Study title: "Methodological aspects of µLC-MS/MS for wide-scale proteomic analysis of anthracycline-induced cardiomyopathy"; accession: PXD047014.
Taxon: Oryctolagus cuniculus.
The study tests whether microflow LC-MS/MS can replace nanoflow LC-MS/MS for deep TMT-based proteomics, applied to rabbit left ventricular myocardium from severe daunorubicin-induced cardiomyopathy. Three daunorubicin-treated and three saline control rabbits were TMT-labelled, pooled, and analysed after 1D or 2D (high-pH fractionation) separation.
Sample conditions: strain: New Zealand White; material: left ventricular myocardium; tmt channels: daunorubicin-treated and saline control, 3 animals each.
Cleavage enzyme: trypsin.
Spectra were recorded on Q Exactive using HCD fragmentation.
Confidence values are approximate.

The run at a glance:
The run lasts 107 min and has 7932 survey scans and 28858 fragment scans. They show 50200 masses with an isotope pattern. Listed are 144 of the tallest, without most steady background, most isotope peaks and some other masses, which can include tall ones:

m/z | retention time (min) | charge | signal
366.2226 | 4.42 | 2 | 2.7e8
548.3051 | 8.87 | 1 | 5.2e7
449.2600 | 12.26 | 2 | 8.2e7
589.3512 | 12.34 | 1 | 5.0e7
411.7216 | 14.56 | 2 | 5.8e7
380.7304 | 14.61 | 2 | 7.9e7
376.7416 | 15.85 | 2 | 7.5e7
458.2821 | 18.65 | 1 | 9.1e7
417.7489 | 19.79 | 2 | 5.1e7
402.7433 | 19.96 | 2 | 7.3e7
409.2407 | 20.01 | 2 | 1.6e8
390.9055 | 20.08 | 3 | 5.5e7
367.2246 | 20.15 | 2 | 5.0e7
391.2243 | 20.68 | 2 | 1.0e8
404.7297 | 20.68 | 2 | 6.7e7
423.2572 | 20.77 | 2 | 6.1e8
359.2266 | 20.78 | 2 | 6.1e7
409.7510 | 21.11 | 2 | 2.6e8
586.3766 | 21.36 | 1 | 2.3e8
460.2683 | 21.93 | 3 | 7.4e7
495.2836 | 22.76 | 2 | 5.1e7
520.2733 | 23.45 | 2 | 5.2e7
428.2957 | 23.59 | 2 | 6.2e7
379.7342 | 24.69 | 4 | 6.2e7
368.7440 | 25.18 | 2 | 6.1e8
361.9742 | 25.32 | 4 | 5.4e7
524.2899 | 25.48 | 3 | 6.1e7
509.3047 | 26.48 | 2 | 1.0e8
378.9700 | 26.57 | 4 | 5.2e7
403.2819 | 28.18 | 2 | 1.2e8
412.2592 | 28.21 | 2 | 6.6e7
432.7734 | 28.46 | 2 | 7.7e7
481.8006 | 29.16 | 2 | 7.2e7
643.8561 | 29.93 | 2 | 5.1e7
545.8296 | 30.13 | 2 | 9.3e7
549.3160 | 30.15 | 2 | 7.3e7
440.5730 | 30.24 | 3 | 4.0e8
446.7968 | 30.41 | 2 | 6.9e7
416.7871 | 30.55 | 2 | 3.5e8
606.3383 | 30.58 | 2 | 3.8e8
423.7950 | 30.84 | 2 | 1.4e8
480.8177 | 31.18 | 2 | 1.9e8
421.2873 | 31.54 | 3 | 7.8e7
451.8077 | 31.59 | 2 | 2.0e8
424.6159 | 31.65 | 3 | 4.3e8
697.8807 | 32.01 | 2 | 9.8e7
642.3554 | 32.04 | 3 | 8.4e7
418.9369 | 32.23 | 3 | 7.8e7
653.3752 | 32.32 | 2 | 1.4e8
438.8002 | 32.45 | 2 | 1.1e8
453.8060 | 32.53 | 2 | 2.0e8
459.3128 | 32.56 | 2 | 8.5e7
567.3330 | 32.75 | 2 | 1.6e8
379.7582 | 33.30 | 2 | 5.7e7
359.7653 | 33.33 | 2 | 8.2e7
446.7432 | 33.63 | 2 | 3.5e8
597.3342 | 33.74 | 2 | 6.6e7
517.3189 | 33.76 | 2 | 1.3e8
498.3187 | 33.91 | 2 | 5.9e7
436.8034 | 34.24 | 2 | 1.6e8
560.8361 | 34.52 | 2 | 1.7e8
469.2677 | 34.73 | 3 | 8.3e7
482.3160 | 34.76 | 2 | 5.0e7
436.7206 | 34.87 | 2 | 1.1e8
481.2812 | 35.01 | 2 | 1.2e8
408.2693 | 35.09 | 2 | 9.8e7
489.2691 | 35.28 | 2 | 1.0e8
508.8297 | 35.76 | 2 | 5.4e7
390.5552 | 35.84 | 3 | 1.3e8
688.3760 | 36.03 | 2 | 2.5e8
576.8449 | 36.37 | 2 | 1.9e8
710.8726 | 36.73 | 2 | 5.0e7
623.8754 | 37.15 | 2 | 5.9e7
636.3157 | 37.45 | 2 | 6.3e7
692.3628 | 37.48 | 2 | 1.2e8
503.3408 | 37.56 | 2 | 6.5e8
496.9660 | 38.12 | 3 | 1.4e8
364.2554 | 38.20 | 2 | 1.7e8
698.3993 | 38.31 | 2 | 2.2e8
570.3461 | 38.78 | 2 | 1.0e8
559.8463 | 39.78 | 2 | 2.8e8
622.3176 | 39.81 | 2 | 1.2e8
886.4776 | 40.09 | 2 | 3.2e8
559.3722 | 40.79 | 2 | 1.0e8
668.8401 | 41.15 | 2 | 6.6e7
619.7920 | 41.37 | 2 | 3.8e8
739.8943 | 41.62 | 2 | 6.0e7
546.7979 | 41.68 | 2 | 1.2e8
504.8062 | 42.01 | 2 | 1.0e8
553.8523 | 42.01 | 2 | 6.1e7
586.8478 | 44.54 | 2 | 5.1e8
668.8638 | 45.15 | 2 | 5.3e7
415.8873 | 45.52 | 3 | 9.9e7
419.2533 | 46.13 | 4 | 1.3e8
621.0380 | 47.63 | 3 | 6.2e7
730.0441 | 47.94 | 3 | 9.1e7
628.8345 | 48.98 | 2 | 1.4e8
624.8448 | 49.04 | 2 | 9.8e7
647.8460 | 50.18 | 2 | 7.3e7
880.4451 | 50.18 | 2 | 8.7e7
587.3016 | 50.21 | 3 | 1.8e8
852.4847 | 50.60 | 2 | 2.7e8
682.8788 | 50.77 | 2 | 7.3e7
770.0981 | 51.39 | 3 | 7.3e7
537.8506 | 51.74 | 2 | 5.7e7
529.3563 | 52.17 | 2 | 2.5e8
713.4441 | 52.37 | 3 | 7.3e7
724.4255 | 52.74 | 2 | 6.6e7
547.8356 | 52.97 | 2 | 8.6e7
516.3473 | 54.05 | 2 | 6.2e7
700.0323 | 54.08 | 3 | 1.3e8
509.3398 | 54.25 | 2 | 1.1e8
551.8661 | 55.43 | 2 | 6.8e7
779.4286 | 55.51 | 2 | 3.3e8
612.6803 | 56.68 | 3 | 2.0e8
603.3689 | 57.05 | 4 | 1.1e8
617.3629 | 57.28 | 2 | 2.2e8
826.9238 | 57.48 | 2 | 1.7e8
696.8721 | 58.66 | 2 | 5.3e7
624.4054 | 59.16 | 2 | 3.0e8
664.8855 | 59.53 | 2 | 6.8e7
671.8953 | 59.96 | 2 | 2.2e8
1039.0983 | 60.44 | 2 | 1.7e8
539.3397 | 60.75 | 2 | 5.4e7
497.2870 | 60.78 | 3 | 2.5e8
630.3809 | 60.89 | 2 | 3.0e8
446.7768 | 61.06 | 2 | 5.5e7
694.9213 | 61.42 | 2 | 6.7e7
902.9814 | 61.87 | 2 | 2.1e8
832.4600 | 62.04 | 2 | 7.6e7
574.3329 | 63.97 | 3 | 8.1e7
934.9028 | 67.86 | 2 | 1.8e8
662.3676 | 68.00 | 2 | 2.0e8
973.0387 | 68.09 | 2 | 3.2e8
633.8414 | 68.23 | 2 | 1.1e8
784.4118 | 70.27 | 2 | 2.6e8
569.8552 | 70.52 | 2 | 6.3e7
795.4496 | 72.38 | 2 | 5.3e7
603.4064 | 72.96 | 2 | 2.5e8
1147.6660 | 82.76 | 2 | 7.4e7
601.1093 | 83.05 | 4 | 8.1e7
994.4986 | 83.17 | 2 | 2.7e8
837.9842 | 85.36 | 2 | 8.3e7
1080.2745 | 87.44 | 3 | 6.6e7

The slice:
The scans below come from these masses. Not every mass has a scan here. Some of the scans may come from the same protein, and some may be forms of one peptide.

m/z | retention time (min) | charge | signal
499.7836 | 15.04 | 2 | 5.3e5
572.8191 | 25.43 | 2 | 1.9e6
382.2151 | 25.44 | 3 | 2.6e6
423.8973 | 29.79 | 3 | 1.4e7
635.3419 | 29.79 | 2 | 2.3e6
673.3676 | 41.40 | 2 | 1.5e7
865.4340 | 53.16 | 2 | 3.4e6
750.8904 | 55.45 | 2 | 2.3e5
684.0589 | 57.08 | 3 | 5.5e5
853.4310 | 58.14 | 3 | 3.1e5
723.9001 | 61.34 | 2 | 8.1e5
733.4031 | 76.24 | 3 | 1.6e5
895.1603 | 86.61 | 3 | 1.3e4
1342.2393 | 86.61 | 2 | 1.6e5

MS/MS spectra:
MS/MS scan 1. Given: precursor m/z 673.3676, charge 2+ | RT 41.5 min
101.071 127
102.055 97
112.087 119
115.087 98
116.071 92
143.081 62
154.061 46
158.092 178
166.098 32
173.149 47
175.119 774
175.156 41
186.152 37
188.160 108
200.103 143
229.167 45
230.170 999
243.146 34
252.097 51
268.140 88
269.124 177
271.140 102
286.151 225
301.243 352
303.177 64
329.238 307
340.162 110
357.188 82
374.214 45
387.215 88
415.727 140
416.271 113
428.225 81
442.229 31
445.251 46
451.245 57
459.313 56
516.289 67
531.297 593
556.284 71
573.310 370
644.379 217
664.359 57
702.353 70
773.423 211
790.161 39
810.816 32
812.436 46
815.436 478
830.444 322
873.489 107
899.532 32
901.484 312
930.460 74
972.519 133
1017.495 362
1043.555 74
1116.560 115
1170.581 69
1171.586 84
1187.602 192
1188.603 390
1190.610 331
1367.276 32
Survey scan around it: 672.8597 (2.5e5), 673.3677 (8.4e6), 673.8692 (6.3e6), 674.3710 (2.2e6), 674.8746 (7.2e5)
Possible identities:
  [TMT6plex]-VSDLEGAAAQR (99%)
Fragment annotation: y1 +R 175.119; y2 +Q 303.177; y3 +A 374.214; y4 +A 445.251; y5 +A 516.289; y6 +G 573.310; y7 +E 702.353; y8 +L 815.436; y9 +D 930.460; y10 +S 1017.495; b1 +[TMT6plex]-V 329.238; b2 +S 416.271; b3 +D 531.297; b4 +L 644.379; b5 +E 773.423; b6 +G 830.444; b7 +A 901.484; b8 +A 972.519; b9 +A 1043.555; y1-NH3 158.092; y2-NH3 286.151; y3-NH3 357.188; y4-NH3 428.225; y6-NH3 556.284; b6-H2O 812.436; a1 301.243; a7 873.489; parent-H2O 2+ 664.359; int(AA-CO) 115.087; int(AA) 143.081; int(AQ) 200.103; int(AAQ) 271.140; immonium Q 101.071; immonium E 102.055; immonium R-NH3 112.087; intact tag 230.170

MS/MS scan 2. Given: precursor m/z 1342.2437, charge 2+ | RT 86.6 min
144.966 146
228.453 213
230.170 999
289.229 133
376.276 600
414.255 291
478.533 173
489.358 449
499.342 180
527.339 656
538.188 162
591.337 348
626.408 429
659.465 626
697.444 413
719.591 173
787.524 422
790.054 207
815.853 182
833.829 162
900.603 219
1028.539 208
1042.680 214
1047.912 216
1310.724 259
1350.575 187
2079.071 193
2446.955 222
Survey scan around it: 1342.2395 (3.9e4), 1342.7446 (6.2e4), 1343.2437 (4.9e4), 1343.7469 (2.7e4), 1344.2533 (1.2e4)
Possible identities:
  [TMT6plex]-M[Oxidation]TLVASEDYGDTLAAIQGLLK[TMT6plex] (90%)
Fragment annotation: y1 +K[TMT6plex] 376.276; y2 +L 489.358; y4 +GL 659.465; y5 +Q 787.524; y6 +I 900.603; y8 +AA 1042.680; b3 +[TMT6plex]-M[Oxidation]TL 591.337; b2-CH4SO 414.255; b3-CH4SO 527.339; b4-CH4SO 626.408; b5-CH4SO 697.444; b8-CH4SO 1028.539; intact tag 230.170

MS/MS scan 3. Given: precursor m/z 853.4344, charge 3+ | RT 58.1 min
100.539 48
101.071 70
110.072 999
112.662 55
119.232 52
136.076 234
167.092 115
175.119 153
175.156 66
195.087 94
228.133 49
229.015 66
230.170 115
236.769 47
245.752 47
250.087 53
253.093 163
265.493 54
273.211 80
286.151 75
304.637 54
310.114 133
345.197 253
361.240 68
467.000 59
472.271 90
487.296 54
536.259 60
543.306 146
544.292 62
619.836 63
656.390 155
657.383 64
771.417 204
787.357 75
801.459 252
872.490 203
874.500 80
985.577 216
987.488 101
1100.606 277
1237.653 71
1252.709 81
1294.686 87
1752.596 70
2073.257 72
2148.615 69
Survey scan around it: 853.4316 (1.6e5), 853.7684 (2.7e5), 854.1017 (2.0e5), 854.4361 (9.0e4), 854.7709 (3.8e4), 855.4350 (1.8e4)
Possible identities:
  [TMT6plex]-NQALN[Deamidated]TDNYGHDLASVQALQR (90%)
  [TMT6plex]-N[Deamidated]QALNTDNYGHDLASVQALQR (5%)
Too few site-determining ions to place the modification firmly.
Fragment annotation, assuming the first: y1 +R 175.119; y4 +ALQ 487.296; y7 +SVQ 801.459; y8 +A 872.490; y9 +L 985.577; y10 +D 1100.606; y11 +H 1237.653; y12 +G 1294.686; b2 +[TMT6plex]-NQ 472.271; b3 +A 543.306; b4 +L 656.390; b5 +N[Deamidated] 771.417; b7 +TD 987.488; b12 2+ 787.357; y2-NH3 286.151; int(GH-CO) 167.092; int(GH) 195.087; int(VQ) 228.133; int(HD) 253.093; int(GHD) 310.114; immonium Q 101.071; immonium H 110.072; immonium Y 136.076; intact tag 230.170

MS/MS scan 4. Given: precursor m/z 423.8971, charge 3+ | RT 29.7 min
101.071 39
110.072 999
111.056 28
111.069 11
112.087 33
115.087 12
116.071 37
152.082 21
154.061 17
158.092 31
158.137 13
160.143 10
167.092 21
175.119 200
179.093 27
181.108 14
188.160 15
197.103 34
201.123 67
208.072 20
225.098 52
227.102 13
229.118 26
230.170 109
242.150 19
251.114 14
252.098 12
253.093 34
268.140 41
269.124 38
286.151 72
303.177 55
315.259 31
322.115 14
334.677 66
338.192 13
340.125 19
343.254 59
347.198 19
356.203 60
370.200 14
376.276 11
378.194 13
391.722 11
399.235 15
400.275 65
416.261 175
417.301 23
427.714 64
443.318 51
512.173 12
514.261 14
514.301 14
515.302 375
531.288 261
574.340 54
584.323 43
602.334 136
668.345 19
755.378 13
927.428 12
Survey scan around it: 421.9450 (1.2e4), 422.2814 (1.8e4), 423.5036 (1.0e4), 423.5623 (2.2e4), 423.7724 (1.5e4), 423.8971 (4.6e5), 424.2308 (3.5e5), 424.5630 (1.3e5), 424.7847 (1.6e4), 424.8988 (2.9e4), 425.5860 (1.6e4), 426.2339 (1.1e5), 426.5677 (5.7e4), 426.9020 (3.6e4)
Possible identities:
  [TMT6plex]-LGDSHDLQR (99%)
Fragment annotation: y1 +R 175.119; y2 +Q 303.177; y3 +L 416.261; y4 +D 531.288; y5 +H 668.345; y5 2+ 334.677; y6 +S 755.378; y6 2+ 378.194; y8 +GD 927.428; b1 +[TMT6plex]-L 343.254; b2 +G 400.275; b3 +D 515.302; b4 +S 602.334; b5 2+ +H 370.200; b6 2+ +D 427.714; y1-NH3 158.092; y2-NH3 286.151; y3-NH3 399.235; y4-NH3 514.261; b4-H2O 584.323; a1 315.259; a4 574.340; int(SH-CO) 197.103; int(DL-CO) 201.123; int(SH) 225.098; int(DL) 229.118; int(LQ) 242.150; int(HD) 253.093; int(DSH-H2O) 322.115; int(DSH) 340.125; immonium Q 101.071; immonium H 110.072; immonium R-NH3 112.087; intact tag 230.170

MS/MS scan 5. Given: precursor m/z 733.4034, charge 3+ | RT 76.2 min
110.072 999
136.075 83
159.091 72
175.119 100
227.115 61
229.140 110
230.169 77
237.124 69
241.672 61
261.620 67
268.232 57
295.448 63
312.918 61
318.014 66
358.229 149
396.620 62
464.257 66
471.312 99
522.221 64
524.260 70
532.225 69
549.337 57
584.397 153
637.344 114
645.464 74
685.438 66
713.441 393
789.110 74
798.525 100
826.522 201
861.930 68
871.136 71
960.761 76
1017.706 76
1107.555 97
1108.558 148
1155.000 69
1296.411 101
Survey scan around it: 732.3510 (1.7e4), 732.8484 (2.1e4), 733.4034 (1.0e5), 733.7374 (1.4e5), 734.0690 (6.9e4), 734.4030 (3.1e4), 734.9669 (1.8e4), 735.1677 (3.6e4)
Possible identities:
  [TMT6plex]-QLLELHQGQGLDIYWR (99%)
Fragment annotation: y1 +R 175.119; y3 +YW 524.260; y4 +I 637.344; y9 1107.555; b1 +[TMT6plex]-Q 358.229; b2 +L 471.312; b3 +L 584.397; b4 +E 713.441; b5 +L 826.522; a5 798.525; immonium H 110.072; immonium Y 136.075; immonium W 159.091; intact tag 230.169

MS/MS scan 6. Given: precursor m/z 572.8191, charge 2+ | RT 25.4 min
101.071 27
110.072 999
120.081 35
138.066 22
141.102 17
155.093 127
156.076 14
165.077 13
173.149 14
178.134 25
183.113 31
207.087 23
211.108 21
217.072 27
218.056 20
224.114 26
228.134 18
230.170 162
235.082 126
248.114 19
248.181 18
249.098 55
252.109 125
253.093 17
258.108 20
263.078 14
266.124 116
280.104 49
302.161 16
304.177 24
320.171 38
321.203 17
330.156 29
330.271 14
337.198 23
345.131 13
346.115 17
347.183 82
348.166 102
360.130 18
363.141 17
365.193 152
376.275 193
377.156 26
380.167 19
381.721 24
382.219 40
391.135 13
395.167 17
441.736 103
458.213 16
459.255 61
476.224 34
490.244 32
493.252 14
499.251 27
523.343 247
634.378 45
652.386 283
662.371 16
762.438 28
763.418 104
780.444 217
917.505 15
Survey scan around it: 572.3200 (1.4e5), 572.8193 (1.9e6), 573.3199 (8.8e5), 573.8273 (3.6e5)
Possible identities:
  LNHQEFK[TMT6plex] (98%)
Fragment annotation: y1 +K[TMT6plex] 376.275; y2 +F 523.343; y3 +E 652.386; y4 +Q 780.444; y5 +H 917.505; y5 2+ 459.255; b2 +LN 228.134; b3 +H 365.193; b4 +Q 493.252; y3-H2O 634.378; y4-H2O 762.438; y4-NH3 763.418; y4-H2O 2+ 381.721; b2-NH3 211.108; b3-H2O 347.183; b3-NH3 348.166; b4-NH3 476.224; a3 337.198; int(NH-CO) 224.114; int(NH) 252.109; int(QE) 258.108; int(HQ) 266.124; int(HQE-H2O) 377.156; int(NHQ) 380.167; int(HQE) 395.167; immonium Q 101.071; immonium H 110.072; immonium F 120.081; intact tag 230.170

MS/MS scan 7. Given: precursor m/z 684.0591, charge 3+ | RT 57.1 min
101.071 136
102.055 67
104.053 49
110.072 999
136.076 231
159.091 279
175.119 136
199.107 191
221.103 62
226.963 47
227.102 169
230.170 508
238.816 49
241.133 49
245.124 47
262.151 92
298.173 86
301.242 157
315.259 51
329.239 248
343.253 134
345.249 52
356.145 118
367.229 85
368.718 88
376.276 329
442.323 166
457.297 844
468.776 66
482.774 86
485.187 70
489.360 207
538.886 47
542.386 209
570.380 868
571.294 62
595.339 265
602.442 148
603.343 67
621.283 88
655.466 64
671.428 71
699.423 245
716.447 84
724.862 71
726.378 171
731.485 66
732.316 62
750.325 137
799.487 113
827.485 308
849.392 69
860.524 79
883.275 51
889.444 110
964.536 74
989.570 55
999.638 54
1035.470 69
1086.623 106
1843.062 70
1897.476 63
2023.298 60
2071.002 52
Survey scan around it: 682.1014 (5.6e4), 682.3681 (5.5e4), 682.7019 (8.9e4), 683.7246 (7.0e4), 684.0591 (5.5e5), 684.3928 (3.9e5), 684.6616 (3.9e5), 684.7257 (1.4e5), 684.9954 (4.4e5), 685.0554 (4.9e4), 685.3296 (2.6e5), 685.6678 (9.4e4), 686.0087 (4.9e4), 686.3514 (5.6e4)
Possible identities:
  [TMT6plex]-LVQEQHPEEELIK[TMT6plex] (99%)
Fragment annotation: y1 +K[TMT6plex] 376.276; y2 +I 489.360; y3 +L 602.442; y4 +E 731.485; y5 +E 860.524; y6 +E 989.570; y7 +P 1086.623; b1 +[TMT6plex]-L 343.253; b2 +V 442.323; b3 +Q 570.380; b4 +E 699.423; b5 +Q 827.485; b6 +H 964.536; b6 2+ 482.774; b10 2+ 724.862; y8-H2O 2+ 603.343; a1 315.259; a3 542.386; a4 671.428; a5 799.487; int(PE-CO) 199.107; int(PE) 227.102; int(PEE) 356.145; int(PEEE) 485.187; immonium Q 101.071; immonium E 102.055; immonium H 110.072; intact tag 230.170

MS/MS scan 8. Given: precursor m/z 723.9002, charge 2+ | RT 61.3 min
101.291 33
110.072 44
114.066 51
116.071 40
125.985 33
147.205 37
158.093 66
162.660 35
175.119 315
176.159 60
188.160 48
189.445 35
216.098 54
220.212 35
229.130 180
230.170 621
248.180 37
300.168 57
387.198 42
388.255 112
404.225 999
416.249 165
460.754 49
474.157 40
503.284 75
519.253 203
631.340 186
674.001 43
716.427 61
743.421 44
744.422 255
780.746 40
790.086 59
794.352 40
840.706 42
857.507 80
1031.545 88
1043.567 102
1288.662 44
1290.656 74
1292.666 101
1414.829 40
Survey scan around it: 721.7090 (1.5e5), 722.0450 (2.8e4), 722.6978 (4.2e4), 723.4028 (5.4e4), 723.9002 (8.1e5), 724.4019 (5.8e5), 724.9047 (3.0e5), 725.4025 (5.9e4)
Possible identities:
  [TMT6plex]-WSQLLAN[Deamidated]SAAR (99%)
Fragment annotation: y1 +R 175.119; y4 +SAA 404.225; y5 +N[Deamidated] 519.253; y10 1031.545; b1 +[TMT6plex]-W 416.249; b2 +S 503.284; b3 +Q 631.340; b4 +L 744.422; b5 +L 857.507; b7 +AN[Deamidated] 1043.567; y1-NH3 158.093; y2-NH3 229.130; y3-NH3 300.168; y4-NH3 387.198; a1 388.255; a4 716.427; int(SQ) 216.098; intact tag 230.170

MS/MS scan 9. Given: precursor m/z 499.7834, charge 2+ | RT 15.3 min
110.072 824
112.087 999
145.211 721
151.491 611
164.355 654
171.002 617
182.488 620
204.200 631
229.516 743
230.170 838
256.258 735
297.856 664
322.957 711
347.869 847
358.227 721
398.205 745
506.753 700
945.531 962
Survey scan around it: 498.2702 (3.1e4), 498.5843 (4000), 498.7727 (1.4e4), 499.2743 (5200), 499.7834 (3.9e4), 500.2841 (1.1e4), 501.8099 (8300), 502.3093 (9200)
Possible identities: unassigned

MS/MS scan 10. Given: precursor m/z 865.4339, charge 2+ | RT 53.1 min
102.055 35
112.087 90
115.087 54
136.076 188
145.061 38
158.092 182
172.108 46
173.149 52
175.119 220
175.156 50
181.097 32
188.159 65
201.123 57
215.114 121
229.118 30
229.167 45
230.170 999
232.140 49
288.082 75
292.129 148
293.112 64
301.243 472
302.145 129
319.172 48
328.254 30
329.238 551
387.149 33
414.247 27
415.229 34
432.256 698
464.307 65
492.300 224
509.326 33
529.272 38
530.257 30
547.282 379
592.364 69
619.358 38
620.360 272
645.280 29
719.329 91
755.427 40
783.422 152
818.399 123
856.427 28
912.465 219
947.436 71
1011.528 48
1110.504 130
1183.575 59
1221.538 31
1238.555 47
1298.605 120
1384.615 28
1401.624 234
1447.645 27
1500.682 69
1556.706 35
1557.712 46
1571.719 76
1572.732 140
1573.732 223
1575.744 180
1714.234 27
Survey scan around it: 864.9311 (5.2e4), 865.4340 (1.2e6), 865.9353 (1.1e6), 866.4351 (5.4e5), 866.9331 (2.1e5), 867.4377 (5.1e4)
Possible identities:
  [TMT6plex]-VYQYEVGDDLSGR (99%)
Fragment annotation: y1 +R 175.119; y2 +G 232.140; y3 +S 319.172; y4 +L 432.256; y5 +D 547.282; y7 +GD 719.329; y8 +V 818.399; y9 +E 947.436; y10 +Y 1110.504; y11 +Q 1238.555; y12 +Y 1401.624; b1 +[TMT6plex]-V 329.238; b2 +Y 492.300; b3 +Q 620.360; b4 +Y 783.422; b5 +E 912.465; b6 +V 1011.528; b8 +GD 1183.575; b9 +D 1298.605; y1-NH3 158.092; y2-NH3 215.114; y3-NH3 302.145; y4-H2O 414.247; y4-NH3 415.229; y5-H2O 529.272; y5-NH3 530.257; y6-NH3 645.280; y11-NH3 1221.538; a1 301.243; a2 464.307; a3 592.364; a4 755.427; parent-H2O 2+ 856.427; int(SG) 145.061; int(LS) 201.123; int(EV) 229.118; int(GDD) 288.082; int(YQ) 292.129; int(YE) 293.112; int(VGDD) 387.149; immonium E 102.055; immonium R-NH3 112.087; immonium Y 136.076; intact tag 230.170

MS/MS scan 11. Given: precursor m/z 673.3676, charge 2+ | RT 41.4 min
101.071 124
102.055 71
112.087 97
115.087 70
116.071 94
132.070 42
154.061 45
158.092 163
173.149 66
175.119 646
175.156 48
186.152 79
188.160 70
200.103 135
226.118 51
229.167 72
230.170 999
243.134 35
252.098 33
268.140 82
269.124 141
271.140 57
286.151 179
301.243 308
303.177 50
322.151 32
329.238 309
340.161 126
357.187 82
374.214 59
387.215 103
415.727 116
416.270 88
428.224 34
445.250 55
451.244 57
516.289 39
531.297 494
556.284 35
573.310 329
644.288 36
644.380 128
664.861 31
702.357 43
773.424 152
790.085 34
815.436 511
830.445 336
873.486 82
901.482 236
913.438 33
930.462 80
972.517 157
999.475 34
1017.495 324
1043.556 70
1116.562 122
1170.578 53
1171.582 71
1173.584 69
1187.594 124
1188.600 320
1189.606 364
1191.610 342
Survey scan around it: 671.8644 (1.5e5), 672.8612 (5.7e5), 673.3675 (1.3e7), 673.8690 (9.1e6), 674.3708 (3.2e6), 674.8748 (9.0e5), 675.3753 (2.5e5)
The same precursor as scan 1 and at about the same time. Recurring here: scan 1's y3, y4, y5, y6, y7, y8, y9 and y10.
Possible identities:
  [TMT6plex]-VSDLEGAAAQR (99%)
Fragment annotation: y1 +R 175.119; y2 +Q 303.177; y3 +A 374.214; y4 +A 445.250; y5 +A 516.289; y6 +G 573.310; y7 +E 702.357; y8 +L 815.436; y9 +D 930.462; y10 +S 1017.495; b1 +[TMT6plex]-V 329.238; b2 +S 416.270; b3 +D 531.297; b4 +L 644.380; b5 +E 773.424; b6 +G 830.445; b7 +A 901.482; b8 +A 972.517; b9 +A 1043.556; y1-NH3 158.092; y2-NH3 286.151; y3-NH3 357.187; y4-NH3 428.224; y6-NH3 556.284; y9-NH3 913.438; y10-H2O 999.475; a1 301.243; a7 873.486; int(AQ) 200.103; int(LE) 243.134; int(AAQ) 271.140; immonium Q 101.071; immonium E 102.055; immonium R-NH3 112.087; intact tag 230.170

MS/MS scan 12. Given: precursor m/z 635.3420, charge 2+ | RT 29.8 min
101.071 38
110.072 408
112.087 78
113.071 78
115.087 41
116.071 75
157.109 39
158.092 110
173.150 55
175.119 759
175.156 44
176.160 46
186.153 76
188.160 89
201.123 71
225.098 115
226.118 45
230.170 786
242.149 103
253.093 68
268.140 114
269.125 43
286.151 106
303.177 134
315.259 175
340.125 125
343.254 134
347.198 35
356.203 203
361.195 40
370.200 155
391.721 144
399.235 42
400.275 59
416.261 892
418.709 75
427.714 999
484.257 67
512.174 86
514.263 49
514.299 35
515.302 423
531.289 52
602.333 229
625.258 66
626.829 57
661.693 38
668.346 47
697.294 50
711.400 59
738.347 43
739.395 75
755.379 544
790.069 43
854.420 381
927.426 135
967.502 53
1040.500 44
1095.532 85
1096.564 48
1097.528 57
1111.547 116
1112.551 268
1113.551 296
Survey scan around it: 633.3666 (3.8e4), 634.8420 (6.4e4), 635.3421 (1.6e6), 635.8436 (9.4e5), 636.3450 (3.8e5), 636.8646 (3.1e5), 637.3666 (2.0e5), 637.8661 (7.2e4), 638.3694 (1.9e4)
Same neutral mass as scan 4, in a different charge state and at about the same time. Recurring here: that scan's b6 2+, y1, y2, y3, y4, y5, y6 and y8.
Possible identities:
  [TMT6plex]-LGDSHDLQR (99%)
Fragment annotation: y1 +R 175.119; y2 +Q 303.177; y3 +L 416.261; y4 +D 531.289; y5 +H 668.346; y6 +S 755.379; y8 +GD 927.426; b1 +[TMT6plex]-L 343.254; b2 +G 400.275; b3 +D 515.302; b4 +S 602.333; b5 +H 739.395; b5 2+ 370.200; b6 +D 854.420; b6 2+ 427.714; b7 +L 967.502; b7 2+ 484.257; y1-H2O 157.109; y1-NH3 158.092; y2-NH3 286.151; y3-NH3 399.235; y4-NH3 514.263; y6-NH3 738.347; b5-H2O 2+ 361.195; b6-H2O 2+ 418.709; a1 315.259; a5 711.400; parent-NH3 2+ 626.829; int(SH) 225.098; int(LQ) 242.149; int(HD) 253.093; int(DSH) 340.125; immonium Q 101.071; immonium H 110.072; immonium R-NH3 112.087; intact tag 230.170

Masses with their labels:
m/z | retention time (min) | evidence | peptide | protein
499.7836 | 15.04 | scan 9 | unknown | -
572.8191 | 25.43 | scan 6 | LNHQEFK[TMT6plex] | SPTAN1
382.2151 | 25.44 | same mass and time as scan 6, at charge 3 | LNHQEFK[TMT6plex] | SPTAN1
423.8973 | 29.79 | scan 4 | [TMT6plex]-LGDSHDLQR | SPTAN1
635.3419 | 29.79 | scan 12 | [TMT6plex]-LGDSHDLQR | SPTAN1
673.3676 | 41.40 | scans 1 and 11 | [TMT6plex]-VSDLEGAAAQR | SPTAN1
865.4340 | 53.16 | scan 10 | [TMT6plex]-VYQYEVGDDLSGR | SPTAN1
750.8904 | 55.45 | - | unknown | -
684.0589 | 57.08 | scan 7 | [TMT6plex]-LVQEQHPEEELIK[TMT6plex] | SPTAN1
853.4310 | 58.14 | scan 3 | [TMT6plex]-NQALN[Deamidated]TDNYGHDLASVQALQR (site uncertain) | SPTAN1
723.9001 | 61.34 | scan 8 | [TMT6plex]-WSQLLAN[Deamidated]SAAR | SPTAN1
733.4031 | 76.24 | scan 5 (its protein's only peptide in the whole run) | [TMT6plex]-QLLELHQGQGLDIYWR | GGPS1 (rests on one peptide)
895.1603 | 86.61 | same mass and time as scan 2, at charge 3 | [TMT6plex]-M[Oxidation]TLVASEDYGDTLAAIQGLLK[TMT6plex] | SPTAN1
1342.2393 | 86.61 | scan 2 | [TMT6plex]-M[Oxidation]TLVASEDYGDTLAAIQGLLK[TMT6plex] | SPTAN1

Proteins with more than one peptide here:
- Scans 1, 2, 3, 4, 6, 7, 8, 10, 11 and 12: 8 peptides of Spectrin alpha chain, non-erythrocytic 1 (SPTAN1, G1T346). These scans cover residues 258-270, 1296-1316, 1378-1386, 1938-1958, 2006-2016, 2113-2123, 2288-2300 and 2412-2418 of its 2541 residues.